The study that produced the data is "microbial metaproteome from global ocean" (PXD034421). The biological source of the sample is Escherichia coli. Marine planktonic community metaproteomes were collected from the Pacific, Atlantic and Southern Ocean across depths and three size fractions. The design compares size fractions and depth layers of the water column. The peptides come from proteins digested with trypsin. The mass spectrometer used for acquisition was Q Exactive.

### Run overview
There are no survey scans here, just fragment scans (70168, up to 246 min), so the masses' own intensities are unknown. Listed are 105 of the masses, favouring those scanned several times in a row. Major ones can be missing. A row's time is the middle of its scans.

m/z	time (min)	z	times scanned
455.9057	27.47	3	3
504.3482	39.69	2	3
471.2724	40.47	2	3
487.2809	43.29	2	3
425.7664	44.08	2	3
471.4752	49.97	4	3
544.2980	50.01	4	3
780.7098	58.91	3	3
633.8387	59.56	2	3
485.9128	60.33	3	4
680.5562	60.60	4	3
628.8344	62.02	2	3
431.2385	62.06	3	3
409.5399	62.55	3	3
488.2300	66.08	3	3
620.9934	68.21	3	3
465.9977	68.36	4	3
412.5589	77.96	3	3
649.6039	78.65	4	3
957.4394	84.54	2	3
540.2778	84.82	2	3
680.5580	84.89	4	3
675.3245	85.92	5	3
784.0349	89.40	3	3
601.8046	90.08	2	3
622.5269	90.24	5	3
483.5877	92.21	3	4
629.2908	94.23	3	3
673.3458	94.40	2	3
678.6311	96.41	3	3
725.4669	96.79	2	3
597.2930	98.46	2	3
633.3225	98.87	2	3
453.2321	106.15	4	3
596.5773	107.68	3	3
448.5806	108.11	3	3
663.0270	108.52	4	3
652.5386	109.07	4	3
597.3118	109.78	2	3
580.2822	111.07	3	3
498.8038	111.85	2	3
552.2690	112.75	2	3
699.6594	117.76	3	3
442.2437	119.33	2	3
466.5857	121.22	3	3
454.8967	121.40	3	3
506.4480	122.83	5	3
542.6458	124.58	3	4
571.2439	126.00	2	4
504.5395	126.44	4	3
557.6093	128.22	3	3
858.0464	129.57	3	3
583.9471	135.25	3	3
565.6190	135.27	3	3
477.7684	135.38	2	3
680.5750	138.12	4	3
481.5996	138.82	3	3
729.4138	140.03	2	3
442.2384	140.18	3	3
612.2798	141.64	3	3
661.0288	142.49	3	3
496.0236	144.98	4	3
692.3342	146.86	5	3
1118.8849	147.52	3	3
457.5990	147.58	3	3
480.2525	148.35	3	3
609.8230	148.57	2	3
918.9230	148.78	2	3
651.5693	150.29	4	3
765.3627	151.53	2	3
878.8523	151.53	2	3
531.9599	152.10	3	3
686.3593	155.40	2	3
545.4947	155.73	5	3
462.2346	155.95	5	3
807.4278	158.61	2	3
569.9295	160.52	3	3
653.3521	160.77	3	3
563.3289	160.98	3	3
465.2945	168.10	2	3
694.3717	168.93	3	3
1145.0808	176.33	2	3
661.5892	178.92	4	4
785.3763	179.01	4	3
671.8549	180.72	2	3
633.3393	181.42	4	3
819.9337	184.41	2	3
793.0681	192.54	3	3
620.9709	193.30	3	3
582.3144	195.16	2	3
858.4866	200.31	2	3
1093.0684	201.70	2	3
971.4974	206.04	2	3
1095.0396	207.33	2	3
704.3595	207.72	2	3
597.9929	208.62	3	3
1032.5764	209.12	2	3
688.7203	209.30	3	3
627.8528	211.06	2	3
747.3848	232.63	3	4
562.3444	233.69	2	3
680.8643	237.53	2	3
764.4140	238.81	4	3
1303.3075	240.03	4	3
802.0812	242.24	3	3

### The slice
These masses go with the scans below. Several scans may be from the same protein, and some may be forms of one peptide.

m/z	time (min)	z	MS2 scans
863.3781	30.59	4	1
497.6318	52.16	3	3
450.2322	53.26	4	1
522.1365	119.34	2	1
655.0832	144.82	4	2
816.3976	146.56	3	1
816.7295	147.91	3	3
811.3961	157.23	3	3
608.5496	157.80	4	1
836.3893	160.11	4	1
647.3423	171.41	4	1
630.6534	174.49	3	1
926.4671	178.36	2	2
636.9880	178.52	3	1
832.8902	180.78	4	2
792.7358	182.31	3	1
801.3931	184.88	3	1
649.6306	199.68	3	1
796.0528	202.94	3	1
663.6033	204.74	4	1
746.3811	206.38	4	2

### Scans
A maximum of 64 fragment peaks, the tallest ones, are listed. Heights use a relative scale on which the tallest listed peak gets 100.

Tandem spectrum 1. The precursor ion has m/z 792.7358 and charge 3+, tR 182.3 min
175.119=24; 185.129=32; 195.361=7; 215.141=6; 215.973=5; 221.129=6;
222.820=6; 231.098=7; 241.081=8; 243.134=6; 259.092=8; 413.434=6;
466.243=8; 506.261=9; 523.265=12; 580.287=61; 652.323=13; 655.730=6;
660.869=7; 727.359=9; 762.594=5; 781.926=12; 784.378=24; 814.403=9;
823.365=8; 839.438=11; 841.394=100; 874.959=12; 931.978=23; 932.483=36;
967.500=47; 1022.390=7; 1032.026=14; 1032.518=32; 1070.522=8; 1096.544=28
Peak identities: y1 +R at 175.119, y3 +YQ at 466.243, y4 +W at 652.323, y9++ at 660.869, y11++ +LE at 781.926, y12++ +D at 839.438, y13++ +A at 874.959, y14++ +N at 931.978, y15++ +A at 967.500, y16++ +E at 1032.026, y17++ +E at 1096.544, b2 +AL at 185.129, y14++ 13C at 932.483
Putative peptide: ALEEANADLEVK(+57.02)IRDWYQR
Confidence in the match: tentative, 60%
Runners-up: ALEEANADLEVKIRD(+57.02)WYQR - speculative, 10%; something else - speculative, 30%

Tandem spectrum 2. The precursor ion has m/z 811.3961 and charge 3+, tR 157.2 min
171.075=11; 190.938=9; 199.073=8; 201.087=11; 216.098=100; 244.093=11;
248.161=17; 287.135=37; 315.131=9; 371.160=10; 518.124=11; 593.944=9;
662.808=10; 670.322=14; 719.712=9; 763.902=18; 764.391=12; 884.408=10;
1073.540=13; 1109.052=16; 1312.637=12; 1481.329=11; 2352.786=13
Peak identities: y2 +TK at 248.161, y6 at 670.322, y8 +VD at 884.408, y13++ at 764.391, y19++ at 1109.052, b2 +TN at 216.098, b3 +A at 287.135, b2-NH3 at 199.073, internal AE at 201.087, internal EN at 244.093, internal NAE at 315.131
Putative peptide: TNAENEFVTIK(+58.01)KDVDGAYMTK
Confidence in the match: speculative, 20%
Runners-up: TNAENEFVTIKK(+58.01)DVDGAYMTK - speculative, 20%; something else - tentative, 60%

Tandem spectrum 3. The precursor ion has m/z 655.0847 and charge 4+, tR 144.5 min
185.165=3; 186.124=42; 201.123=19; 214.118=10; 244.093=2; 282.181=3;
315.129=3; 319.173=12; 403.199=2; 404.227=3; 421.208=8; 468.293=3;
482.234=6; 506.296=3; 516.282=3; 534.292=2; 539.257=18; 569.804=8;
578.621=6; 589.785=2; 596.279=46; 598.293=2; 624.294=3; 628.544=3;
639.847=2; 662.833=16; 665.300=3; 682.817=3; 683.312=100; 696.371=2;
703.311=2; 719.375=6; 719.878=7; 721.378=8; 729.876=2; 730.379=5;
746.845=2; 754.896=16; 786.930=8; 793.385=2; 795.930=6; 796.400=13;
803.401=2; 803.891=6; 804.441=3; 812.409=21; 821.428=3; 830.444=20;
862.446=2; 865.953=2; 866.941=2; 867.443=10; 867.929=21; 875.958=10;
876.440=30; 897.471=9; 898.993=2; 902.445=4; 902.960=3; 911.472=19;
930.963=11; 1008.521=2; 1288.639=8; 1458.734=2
Peak identities: y3 +GSR at 319.173, y4 +Y at 482.234, y5 +G at 539.257, y6 +G at 596.279, y7 +S at 683.312, y8 +I at 796.400, b2 +SL at 201.123, b4 +YG at 421.208, b5 +L at 534.292, b17++ at 795.930, b18++ +C(+57.02) at 875.958, b19++ +A at 911.472, y7-H2O at 665.300, b4-H2O at 403.199, b5-H2O at 516.282, b17-H2O++ at 786.930, b18-H2O++ at 866.941, b19-NH3++ at 902.960, a5 at 506.296
Putative peptide: SLYGLGGSKRISIGGGSC(+57.02)AISGGYGSR
Confidence in the match: good, 90%

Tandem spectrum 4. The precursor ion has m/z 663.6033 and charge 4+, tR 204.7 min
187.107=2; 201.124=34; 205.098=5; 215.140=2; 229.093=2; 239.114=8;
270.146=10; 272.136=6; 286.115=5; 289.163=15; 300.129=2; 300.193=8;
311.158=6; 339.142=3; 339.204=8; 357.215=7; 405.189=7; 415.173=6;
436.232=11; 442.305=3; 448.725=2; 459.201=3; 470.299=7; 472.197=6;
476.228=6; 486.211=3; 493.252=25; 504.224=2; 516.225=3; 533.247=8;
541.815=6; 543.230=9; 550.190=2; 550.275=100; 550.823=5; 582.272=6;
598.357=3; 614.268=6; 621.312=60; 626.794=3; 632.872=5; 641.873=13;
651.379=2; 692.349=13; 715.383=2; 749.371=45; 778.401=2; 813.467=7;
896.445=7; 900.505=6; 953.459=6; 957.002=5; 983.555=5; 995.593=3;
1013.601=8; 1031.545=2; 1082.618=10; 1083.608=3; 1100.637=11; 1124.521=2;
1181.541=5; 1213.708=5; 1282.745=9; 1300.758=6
Peak identities: y3 +GGR at 289.163, y4 +F at 436.232, y5 +G at 493.252, y6 +G at 550.275, y7 +A at 621.312, y7++ at 311.158, y8 +A at 692.349, y9 +G at 749.371, y10 +F at 896.445, y10++ at 448.725, y11 +G at 953.459, y14 +GGG at 1124.521, y15 +G at 1181.541, y16++ +A at 626.794, b2 +SL at 201.124, b3 +V at 300.193, b4 +G at 357.215, b5 +L at 470.299, b10 at 900.505, b11 +I at 1013.601, b12 +S at 1100.637, b12++ at 550.823, b13 +I at 1213.708, b14 +S at 1300.758, y3-NH3 at 272.136, y5-NH3 at 476.228, y6-NH3 at 533.247, b4-H2O at 339.204, b11-H2O at 995.593, b12-H2O at 1082.618, b12-NH3 at 1083.608, b12-H2O++ at 541.815, b13-H2O++ at 598.357, b14-H2O at 1282.745, b14-H2O++ at 641.873, a5 at 442.305, internal SV at 187.107, internal GF at 205.098, internal GGGG at 229.093
Putative peptide: SLVGLGGTKSISISVAGGGGGFGAAGGFGGR
Confidence in the match: firm, 99%

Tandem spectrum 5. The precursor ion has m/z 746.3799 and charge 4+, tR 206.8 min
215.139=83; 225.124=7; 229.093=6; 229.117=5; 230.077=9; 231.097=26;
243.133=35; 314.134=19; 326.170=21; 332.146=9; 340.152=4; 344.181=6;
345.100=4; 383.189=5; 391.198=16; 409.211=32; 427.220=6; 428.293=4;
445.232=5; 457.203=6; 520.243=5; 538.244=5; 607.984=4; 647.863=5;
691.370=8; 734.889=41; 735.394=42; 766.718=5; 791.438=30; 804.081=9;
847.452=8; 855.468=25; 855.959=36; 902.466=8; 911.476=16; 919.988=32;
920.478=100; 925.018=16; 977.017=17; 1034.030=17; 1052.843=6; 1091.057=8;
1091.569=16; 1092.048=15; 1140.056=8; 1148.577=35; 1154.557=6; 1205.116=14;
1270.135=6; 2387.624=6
Peak identities: y10++ at 647.863, y11++ +S at 691.370, y12++ +S at 734.889, y13++ +I at 791.438, y14++ +Q(+0.98) at 855.959, y15++ +E at 920.478, y16++ +I at 977.017, y17++ +N at 1034.030, y18++ +N at 1091.057, y19++ +D at 1148.577, y20++ +I at 1205.116, b2 +EL at 243.133, b3 +T at 344.181, b4 +T at 445.232, y14-NH3++ at 847.452, y15-H2O++ at 911.476, y19-NH3++ at 1140.056, b2-H2O at 225.124, b3-H2O at 326.170, b4-H2O at 427.220, a2 at 215.139, internal NN at 229.093, internal ID at 229.117, internal DN at 230.077, internal TE at 231.097, internal TTE-H2O at 314.134, internal TTE at 332.146, internal IDNN at 457.203, y12++ 13C at 735.394
Putative peptide: ELTTEIDNNIEQ(+0.98)ISSYKSEITELRR
Confidence in the match: good, 95%

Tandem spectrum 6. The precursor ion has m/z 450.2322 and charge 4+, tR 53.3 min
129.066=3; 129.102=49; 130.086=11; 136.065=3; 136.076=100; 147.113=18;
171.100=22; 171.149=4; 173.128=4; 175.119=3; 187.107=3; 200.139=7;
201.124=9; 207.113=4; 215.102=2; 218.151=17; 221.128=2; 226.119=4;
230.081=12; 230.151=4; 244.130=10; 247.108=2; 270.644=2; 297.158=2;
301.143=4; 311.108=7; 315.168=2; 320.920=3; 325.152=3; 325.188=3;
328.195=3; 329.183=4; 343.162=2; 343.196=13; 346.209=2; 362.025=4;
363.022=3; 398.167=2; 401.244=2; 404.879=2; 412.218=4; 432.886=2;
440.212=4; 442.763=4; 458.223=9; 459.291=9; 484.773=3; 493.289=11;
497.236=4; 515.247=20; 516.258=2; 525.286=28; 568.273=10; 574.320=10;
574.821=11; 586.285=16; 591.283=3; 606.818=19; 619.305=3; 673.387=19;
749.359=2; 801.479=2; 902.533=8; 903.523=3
Peak identities: y1 +K at 147.113, y2 +A at 218.151, y3 +Q at 346.209, y4 +L at 459.291, y4++ at 230.151, y5 +D at 574.320, y6 +V at 673.387, y7 +K at 801.479, y7++ at 401.244, y8 +T at 902.533, y9++ +M(+15.99) at 525.286, y10++ +Y at 606.818, y10+++ at 404.879, b2 +KD at 244.130, b3 +V at 343.196, b4 +D at 458.223, b5 +G at 515.247, b6 +A at 586.285, b7 +Y at 749.359, y1-H2O at 129.102, y1-NH3 at 130.086, y2-H2O at 200.139, y2-NH3 at 201.124, y3-NH3 at 329.183, y6-H2O++ at 328.195, y8-H2O++ at 442.763, y9-CH4SO++ at 493.289, y10-CH4SO++ at 574.821, b2-H2O at 226.119, b3-H2O at 325.188, b4-H2O at 440.212, b5-H2O at 497.236, b6-H2O at 568.273, internal GA at 129.066, internal DV-CO at 187.107, internal DV at 215.102, internal YM(+15.99) at 311.108, internal VDGA at 343.162, imm(Y) at 136.076
Putative peptide: KDVDGAYM(+15.99)TKVDLQAK
Confidence in the match: firm, 99%

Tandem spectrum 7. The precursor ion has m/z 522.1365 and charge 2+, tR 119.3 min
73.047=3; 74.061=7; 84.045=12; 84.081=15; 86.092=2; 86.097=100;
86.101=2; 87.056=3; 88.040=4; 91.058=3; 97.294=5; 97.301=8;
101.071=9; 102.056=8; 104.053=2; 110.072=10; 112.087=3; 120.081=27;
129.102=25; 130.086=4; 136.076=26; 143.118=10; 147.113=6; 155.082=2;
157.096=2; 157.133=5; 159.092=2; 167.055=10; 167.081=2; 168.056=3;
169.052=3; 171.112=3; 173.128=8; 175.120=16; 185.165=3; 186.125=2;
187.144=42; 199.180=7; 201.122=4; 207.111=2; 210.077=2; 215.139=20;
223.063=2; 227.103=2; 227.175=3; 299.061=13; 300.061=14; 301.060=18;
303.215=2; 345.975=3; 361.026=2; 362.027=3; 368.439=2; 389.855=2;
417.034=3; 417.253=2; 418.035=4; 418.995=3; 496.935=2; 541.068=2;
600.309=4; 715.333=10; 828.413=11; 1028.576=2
Peak identities: -
Putative peptide: none found

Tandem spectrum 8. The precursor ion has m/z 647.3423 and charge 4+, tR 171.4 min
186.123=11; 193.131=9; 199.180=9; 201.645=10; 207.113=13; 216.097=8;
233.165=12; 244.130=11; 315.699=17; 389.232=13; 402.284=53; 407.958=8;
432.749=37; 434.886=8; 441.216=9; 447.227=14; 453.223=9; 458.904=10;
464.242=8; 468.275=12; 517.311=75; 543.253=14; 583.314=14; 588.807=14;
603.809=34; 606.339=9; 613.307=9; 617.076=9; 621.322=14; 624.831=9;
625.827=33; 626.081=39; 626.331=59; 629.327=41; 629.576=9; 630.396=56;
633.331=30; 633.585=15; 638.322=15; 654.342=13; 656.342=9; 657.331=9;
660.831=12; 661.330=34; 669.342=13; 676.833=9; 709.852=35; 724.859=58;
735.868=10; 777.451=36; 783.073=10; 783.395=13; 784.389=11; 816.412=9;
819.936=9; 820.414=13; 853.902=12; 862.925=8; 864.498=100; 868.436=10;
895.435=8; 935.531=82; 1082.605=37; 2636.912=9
Peak identities: y5 at 517.311, y6 +L at 630.396, y6++ at 315.699, y8 +AY at 864.498, y8++ at 432.749, y9 +A at 935.531, y9++ at 468.275
Putative peptide: LTQLRYEKGDSFPDAAYLAALSR selected as M+1
Confidence in the match: tentative, 60%
Runners-up: something else - tentative, 40%

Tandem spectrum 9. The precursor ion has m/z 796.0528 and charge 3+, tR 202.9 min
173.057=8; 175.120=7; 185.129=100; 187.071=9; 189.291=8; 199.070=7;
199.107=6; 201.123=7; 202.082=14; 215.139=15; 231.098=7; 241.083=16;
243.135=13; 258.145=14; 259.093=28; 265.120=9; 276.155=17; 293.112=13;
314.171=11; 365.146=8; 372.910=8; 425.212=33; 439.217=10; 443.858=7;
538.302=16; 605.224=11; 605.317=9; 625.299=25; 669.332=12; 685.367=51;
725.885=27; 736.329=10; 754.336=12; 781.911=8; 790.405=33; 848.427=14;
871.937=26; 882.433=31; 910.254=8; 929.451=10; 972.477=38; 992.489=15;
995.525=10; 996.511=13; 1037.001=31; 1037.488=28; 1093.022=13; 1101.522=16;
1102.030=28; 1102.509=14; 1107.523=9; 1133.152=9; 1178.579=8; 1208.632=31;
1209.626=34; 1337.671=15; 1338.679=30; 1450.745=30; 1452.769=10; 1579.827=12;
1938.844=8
Peak identities: y2 +EK at 276.155, y3 +Y at 439.217, y4 +W at 625.299, y5 +E at 754.336, y6 +K at 882.433, y7 +I at 995.525, y9 +GK(+27.99) at 1208.632, y10 +E at 1337.671, y10++ at 669.332, y11 +L at 1450.745, y11++ at 725.885, y12 +E at 1579.827, y12++ at 790.405, y13++ +Y at 871.937, y15++ +SN at 972.477, y16++ +E at 1037.001, y17++ +E at 1101.522, b2 +AL at 185.129, b3 +E at 314.171, y2-H2O at 258.145, y5-H2O at 736.329, y17-NH3++ at 1093.022, internal EG at 187.071, internal SN at 202.082, internal LE-CO at 215.139, internal EE-CO at 231.098, internal EE-H2O at 241.083, internal LE at 243.135, internal EE at 259.093, internal YE-CO at 265.120, internal YE at 293.112, internal SNY at 365.146, y17++ 13C at 1102.030, y9 13C at 1209.626
Putative peptide: ALEESNYELEGK(+27.99)IKEWYEK
Confidence in the match: good, 90%

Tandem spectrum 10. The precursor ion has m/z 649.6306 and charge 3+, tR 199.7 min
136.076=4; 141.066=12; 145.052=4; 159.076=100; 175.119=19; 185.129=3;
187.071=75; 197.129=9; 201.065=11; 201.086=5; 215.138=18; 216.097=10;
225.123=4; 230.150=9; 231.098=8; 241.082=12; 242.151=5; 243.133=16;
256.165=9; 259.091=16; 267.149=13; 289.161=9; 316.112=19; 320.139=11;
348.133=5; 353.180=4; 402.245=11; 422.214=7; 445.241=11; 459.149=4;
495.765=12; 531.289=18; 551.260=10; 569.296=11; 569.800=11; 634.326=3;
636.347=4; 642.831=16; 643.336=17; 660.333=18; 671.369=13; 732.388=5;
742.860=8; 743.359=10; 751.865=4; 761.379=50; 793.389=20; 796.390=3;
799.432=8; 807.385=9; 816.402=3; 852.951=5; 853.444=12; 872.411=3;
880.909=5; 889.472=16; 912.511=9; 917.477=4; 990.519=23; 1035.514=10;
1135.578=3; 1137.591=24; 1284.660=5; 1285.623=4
Peak identities: y1 +R at 175.119, y2 +N at 289.161, y3 +L at 402.245, y4 +E at 531.289, y5 +E at 660.333, y6 +T at 761.379, y7 +K at 889.472, y7++ at 445.241, y8 +T at 990.519, y8++ at 495.765, y9 +F at 1137.591, y9++ at 569.296, y10 +F at 1284.660, y10++ at 642.831, y11++ +W(+31.99) at 751.865, y13++ +EE at 880.909, b2 +DA at 187.071, b3 +E at 316.112, y6-H2O at 743.359, y10-NH3++ at 634.326, y11-H2O++ at 742.860, y12-H2O++ at 807.385, a2 at 159.076, internal AE at 201.086, internal EL-CO at 215.138, internal EL-H2O at 225.123, internal TK at 230.150, internal TE at 231.098, internal EE-H2O at 241.082, internal EL at 243.133, internal EE at 259.091, y9++ 13C at 569.800, y10++ 13C at 643.336
Putative peptide: DAEEW(+31.99)FFTKTEELNR
Confidence in the match: good, 90%

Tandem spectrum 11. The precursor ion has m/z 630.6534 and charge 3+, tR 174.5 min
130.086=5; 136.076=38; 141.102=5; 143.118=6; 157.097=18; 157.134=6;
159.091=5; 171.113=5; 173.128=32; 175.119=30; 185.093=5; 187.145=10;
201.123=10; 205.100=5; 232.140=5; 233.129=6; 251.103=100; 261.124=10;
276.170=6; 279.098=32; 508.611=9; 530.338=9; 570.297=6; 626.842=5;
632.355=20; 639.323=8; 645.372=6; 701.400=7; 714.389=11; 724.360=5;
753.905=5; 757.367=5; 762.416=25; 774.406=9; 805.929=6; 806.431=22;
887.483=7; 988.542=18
Peak identities: y4 at 530.338, y5 +D at 645.372, y6 +E at 774.406, y7 +I at 887.483, y8 +T at 988.542, y10++ +FK at 632.355, y12++ +PY at 762.416, y12+++ at 508.611, y13++ +S at 805.929, b2 +DY at 279.098, y1-NH3 at 130.086, y12-NH3++ at 753.905, a2 at 251.103, internal SP-CO at 157.097, internal SP at 185.093, internal PY-CO at 233.129, internal PY at 261.124, internal FK at 276.170, imm(Y) at 136.076, y13++ 13C at 806.431
Putative peptide: DYSPYFKTIEDLRNK selected as M+1
Confidence in the match: firm, 99%

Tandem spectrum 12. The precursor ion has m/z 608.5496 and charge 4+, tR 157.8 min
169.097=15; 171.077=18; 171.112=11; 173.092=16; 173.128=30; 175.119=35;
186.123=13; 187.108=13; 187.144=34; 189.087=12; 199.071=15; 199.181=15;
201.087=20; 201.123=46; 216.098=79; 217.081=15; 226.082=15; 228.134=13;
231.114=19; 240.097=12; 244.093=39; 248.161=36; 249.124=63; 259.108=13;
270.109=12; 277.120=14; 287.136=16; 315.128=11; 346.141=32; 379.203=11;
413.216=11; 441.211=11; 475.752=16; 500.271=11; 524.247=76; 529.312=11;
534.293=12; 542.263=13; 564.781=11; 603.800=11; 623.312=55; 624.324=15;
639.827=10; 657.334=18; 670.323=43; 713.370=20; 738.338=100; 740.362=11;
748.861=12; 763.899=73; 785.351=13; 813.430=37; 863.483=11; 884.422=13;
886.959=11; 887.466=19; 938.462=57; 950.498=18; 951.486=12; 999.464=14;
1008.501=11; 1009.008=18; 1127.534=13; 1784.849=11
Peak identities: y2 +TK at 248.161, y3 +M at 379.203, y4 +Y at 542.263, y6 +GA at 670.323, y7 +D at 785.351, y8 +V at 884.422, y9 +D at 999.464, y10 +K at 1127.534, y12++ +IK(+57.02) at 713.370, y13++ +T at 763.899, y14++ +V at 813.430, y15++ +F at 886.959, y16++ +E at 951.486, y17++ +N at 1008.501, b2 +TN at 216.098, b3 +A at 287.136, y4-H2O at 524.247, b2-NH3 at 199.071, b3-NH3 at 270.109, internal DGA at 244.093, internal NAE at 315.128, y15++ 13C at 887.466, y17++ 13C at 1009.008
Putative peptide: TNAENEFVTIK(+57.02)KDVDGAYMTK
Confidence in the match: fair, 65%
Runners-up: TNAENEFVTIKK(+57.02)DVDGAYMTK - speculative, 5%; something else - speculative, 30%

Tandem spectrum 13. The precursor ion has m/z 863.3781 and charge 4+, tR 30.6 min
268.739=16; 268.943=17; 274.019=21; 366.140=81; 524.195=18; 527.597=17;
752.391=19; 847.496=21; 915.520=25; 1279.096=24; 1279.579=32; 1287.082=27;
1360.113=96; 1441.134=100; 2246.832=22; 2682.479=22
Peak identities: -
Putative peptide: unidentified

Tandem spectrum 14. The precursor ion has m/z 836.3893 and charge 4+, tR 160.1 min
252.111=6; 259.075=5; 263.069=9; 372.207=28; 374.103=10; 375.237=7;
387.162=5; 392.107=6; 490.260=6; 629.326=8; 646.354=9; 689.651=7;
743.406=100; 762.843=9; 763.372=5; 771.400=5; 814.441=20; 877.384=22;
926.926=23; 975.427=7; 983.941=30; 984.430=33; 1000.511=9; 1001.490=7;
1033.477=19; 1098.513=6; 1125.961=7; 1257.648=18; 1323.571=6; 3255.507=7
Peak identities: y3 +LSR at 375.237, y4 +D at 490.260, y6 +GV at 646.354, y7 +P at 743.406, y7++ at 372.207, y8 +A at 814.441, y10 +DA at 1000.511, b2 +NH at 252.111, b13++ at 763.372, b18++ at 984.430, b19+++ +V at 689.651, b20++ +E at 1098.513, y6-NH3 at 629.326, b18-H2O++ at 975.427, internal M(+15.99)D at 263.069
Putative peptide: NHEEEM(+15.99)LALRGQTGGDVNVEM(+15.99)DAAPGVDLSR
Confidence in the match: good, 90%

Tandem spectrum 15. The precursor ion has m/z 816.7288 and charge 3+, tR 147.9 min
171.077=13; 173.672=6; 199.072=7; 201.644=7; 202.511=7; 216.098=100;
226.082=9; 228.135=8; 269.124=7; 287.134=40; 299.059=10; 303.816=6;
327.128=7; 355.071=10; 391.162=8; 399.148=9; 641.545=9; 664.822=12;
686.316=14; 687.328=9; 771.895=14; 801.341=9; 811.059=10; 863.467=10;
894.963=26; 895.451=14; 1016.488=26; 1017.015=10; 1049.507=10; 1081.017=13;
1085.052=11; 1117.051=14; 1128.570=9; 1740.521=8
Peak identities: y6 at 686.316, y7 +D at 801.341, y15++ at 895.451, y17++ +NE at 1017.015, y19++ +AE at 1117.051, b2 +TN at 216.098, b3 +A at 287.134, b2-NH3 at 199.072, b3-H2O at 269.124, b4-NH3 at 399.148, precursor-NH3+++ at 811.059, internal NEF at 391.162
Putative peptide: TNAENEFVTIK(+58.01)KDVDGAYM(+15.99)TK
Confidence in the match: speculative, 20%
Runners-up: TNAENEFVTIKK(+58.01)DVDGAYM(+15.99)TK - speculative, 20%; something else - tentative, 60%

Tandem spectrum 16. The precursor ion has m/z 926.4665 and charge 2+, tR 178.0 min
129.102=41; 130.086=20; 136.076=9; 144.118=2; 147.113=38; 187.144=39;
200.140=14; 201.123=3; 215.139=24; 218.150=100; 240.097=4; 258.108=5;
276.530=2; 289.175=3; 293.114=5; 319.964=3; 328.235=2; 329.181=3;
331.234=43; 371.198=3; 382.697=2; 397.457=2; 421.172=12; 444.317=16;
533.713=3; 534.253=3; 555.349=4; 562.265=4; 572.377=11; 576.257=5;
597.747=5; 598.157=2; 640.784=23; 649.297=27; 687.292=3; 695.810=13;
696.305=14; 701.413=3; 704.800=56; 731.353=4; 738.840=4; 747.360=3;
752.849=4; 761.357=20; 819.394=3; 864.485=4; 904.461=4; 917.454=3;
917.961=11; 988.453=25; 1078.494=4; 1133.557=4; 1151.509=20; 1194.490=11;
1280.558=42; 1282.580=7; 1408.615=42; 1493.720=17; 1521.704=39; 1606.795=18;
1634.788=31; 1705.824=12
Peak identities: y1 +K at 147.113, y2 +A at 218.150, y3 +I at 331.234, y4 +L at 444.317, y5 +Q at 572.377, y6 +E at 701.413, y7 +Y at 864.485, y13++ at 819.394, b2 +TL at 215.139, b3 +N at 329.181, b6 +DMR at 731.353, b8 +QE at 988.453, b9 +Y at 1151.509, b9++ at 576.257, b10 +E at 1280.558, b10++ at 640.784, b11 +Q at 1408.615, b12 +L at 1521.704, b12++ at 761.357, b13 +I at 1634.788, b14 +A at 1705.824, y1-H2O at 129.102, y1-NH3 at 130.086, y2-H2O at 200.140, y2-NH3 at 201.123, y5-NH3 at 555.349, b11-H2O++ at 695.810, b11-NH3++ at 696.305, b12-NH3++ at 752.849, a2 at 187.144, a13 at 1606.795, precursor-H2O++ at 917.454, precursor-NH3++ at 917.961, internal QE-H2O at 240.097, internal QE at 258.108, internal EY at 293.114, internal QEY at 421.172, internal YEQL at 534.253, imm(Y) at 136.076
Putative peptide: TLNDMRQEYEQLIAK
Confidence in the match: firm, 99%

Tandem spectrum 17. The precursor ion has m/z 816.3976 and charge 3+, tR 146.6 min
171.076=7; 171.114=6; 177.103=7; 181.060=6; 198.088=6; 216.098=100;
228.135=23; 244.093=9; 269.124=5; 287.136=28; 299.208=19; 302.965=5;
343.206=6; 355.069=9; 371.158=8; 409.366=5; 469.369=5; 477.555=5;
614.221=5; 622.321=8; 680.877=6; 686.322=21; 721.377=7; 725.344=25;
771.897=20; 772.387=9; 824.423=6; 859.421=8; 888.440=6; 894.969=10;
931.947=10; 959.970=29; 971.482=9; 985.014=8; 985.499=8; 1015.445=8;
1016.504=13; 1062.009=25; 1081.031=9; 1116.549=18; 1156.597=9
Peak identities: y6 at 686.322, y9 +DVD at 1015.445, y12++ +IK(+57.02)K at 721.377, y13++ +T at 771.897, y15++ +FV at 894.969, y17++ +NE at 1016.504, y18++ +E at 1081.031, y19++ +A at 1116.549, b2 +TN at 216.098, b3 +A at 287.136, y6-CH4SO at 622.321, b2-H2O at 198.088, b3-H2O at 269.124, internal EN at 244.093, internal IK(+57.02) at 299.208
Putative peptide: TNAENEFVTIK(+57.02)KDVDGAYM(+15.99)TK
Confidence in the match: speculative, 20%
Runners-up: TNAENEFVTIKK(+57.02)DVDGAYM(+15.99)TK - speculative, 20%; something else - tentative, 60%

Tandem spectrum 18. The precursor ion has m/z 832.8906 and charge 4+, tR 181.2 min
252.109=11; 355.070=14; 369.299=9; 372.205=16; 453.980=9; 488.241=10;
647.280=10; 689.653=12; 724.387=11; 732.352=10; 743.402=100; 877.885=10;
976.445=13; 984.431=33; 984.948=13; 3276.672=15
Peak identities: y7 at 743.402, y7++ at 372.205, b2 +NH at 252.109, b16++ at 877.885, b18++ +VN at 984.431, b19+++ +V at 689.653
Putative peptide: NHEEEM(+15.99)LALRGQTGGDVNVEMDAAPGVDLSR selected as M+2
Confidence in the match: tentative, 40%
Runners-up: NHEEEMLALRGQTGGDVNVEM(+15.99)DAAPGVDLSR selected as M+2 - speculative, 20%; something else - tentative, 40%

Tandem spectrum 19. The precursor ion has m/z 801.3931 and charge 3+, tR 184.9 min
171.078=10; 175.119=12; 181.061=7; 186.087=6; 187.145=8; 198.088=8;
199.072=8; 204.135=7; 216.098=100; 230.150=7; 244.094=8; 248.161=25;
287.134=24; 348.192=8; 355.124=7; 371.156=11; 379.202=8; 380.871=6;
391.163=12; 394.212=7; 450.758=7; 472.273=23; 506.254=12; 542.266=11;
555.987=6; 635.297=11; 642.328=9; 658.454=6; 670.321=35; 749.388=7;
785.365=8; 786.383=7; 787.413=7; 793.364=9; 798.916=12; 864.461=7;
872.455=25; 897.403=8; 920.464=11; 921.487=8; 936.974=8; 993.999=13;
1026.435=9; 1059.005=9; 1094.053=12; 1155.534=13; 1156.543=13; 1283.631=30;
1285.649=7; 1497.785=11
Peak identities: y2 +TK at 248.161, y3 +M at 379.202, y4 +Y at 542.266, y6 +GA at 670.321, y7 +D at 785.365, y10 +K(+27.99)DV at 1155.534, y11 +K at 1283.631, y11++ at 642.328, y13 +TI at 1497.785, y13++ at 749.388, y14++ +V at 798.916, y15++ +F at 872.455, y16++ +E at 936.974, y17++ +N at 993.999, y19++ +AE at 1094.053, b2 +TN at 216.098, b3 +A at 287.134, y2-H2O at 230.150, b2-H2O at 198.088, b2-NH3 at 199.072, internal NA at 186.087, internal EN at 244.094, internal FVT at 348.192, internal NEF at 391.163, y10 13C at 1156.543
Putative peptide: TNAENEFVTIKK(+27.99)DVDGAYMTK
Confidence in the match: good, 85%
Runners-up: something else - speculative, 15%

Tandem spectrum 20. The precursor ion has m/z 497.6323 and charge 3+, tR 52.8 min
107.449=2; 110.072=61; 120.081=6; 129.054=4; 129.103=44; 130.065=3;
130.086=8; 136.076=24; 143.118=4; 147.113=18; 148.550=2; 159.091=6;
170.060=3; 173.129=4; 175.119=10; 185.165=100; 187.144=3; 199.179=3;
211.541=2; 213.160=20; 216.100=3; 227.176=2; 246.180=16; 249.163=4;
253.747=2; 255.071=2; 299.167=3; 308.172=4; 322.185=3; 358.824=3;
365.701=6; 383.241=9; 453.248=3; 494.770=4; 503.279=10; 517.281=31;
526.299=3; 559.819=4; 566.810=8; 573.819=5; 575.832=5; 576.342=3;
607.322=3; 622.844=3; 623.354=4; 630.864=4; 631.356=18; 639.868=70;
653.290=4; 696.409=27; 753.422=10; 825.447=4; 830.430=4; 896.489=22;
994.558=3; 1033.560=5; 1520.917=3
Peak identities: y1 +K at 147.113, y2 +V at 246.180, y3 +H at 383.241, y6 +EIA at 696.409, y7 +G at 753.422, y9 +LQ at 994.558, y10++ +R at 575.832, y11++ +Q at 639.868, b2 +VI at 213.160, b4++ +QR at 249.163, b11++ at 623.354, y1-H2O at 129.103, y1-NH3 at 130.086, y11-H2O++ at 630.864, y11-NH3++ at 631.356, a2 at 185.165, internal AHV at 308.172, internal IAH at 322.185, imm(H) at 110.072
Putative peptide: VIQRLQGEIAHVK
Confidence in the match: firm, 99%

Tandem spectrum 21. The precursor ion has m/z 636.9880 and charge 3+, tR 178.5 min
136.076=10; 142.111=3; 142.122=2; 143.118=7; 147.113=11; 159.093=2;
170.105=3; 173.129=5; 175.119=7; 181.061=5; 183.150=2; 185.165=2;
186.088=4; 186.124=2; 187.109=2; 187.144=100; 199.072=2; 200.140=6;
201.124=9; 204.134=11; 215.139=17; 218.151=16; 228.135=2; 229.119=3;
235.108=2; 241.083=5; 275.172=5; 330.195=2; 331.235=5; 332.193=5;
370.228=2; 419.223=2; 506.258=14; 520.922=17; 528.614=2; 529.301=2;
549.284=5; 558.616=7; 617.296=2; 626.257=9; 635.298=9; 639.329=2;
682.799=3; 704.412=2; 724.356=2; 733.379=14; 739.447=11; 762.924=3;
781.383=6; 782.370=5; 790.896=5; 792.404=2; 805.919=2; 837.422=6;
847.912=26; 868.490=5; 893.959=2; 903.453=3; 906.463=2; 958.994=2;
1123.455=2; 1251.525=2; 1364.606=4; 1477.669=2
Peak identities: y1 +K at 147.113, y2 +A at 218.151, y3 +I at 331.235, y11++ at 733.379, y12++ +D at 790.896, y13++ +N at 847.912, b2 +TL at 215.139, y2-H2O at 200.140, y2-NH3 at 201.124, y12-NH3++ at 782.370, a2 at 187.144, internal LN at 228.135, imm(Y) at 136.076
Putative peptide: TLNDM(+57.02)RQEYEQLIAK
Confidence in the match: speculative, 20%
Runners-up: TLNDMRQE(+57.02)YEQLIAK - speculative, 10%; TLNDMRQEYE(+57.02)QLIAK - speculative, 10%; something else - tentative, 60%

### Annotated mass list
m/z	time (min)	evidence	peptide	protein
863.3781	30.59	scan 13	unknown	-
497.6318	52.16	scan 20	VIQRLQGEIAHVK	-
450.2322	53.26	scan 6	KDVDGAYM(+15.99)TKVDLQAK	-
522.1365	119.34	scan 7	unknown	-
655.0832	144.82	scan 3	SLYGLGGSKRISIGGGSC(+57.02)AISGGYGSR	-
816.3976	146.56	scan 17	TNAENEFVTIK(+57.02)KDVDGAYM(+15.99)TK (only a guess)	-
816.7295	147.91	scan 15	TNAENEFVTIK(+58.01)KDVDGAYM(+15.99)TK (only a guess)	-
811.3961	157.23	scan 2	TNAENEFVTIK(+58.01)KDVDGAYMTK (only a guess)	-
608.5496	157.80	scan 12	TNAENEFVTIK(+57.02)KDVDGAYMTK (uncertain)	-
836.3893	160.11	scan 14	NHEEEM(+15.99)LALRGQTGGDVNVEM(+15.99)DAAPGVDLSR	-
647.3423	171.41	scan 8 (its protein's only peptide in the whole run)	LTQLRYEKGDSFPDAAYLAALSR selected as M+1 (uncertain)	Phage repressor protein (Q8XBH9), if the peptide is right (rests on one peptide)
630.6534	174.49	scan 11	DYSPYFKTIEDLRNK selected as M+1	-
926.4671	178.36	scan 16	TLNDMRQEYEQLIAK	-
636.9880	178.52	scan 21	TLNDM(+57.02)RQEYEQLIAK (only a guess)	-
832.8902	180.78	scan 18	NHEEEM(+15.99)LALRGQTGGDVNVEMDAAPGVDLSR selected as M+2 (only a guess)	-
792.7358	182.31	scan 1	ALEEANADLEVK(+57.02)IRDWYQR (uncertain)	-
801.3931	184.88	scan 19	TNAENEFVTIKK(+27.99)DVDGAYMTK	-
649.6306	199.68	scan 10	DAEEW(+31.99)FFTKTEELNR	-
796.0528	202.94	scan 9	ALEESNYELEGK(+27.99)IKEWYEK	-
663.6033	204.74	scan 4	SLVGLGGTKSISISVAGGGGGFGAAGGFGGR	-
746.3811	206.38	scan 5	ELTTEIDNNIEQ(+0.98)ISSYKSEITELRR	-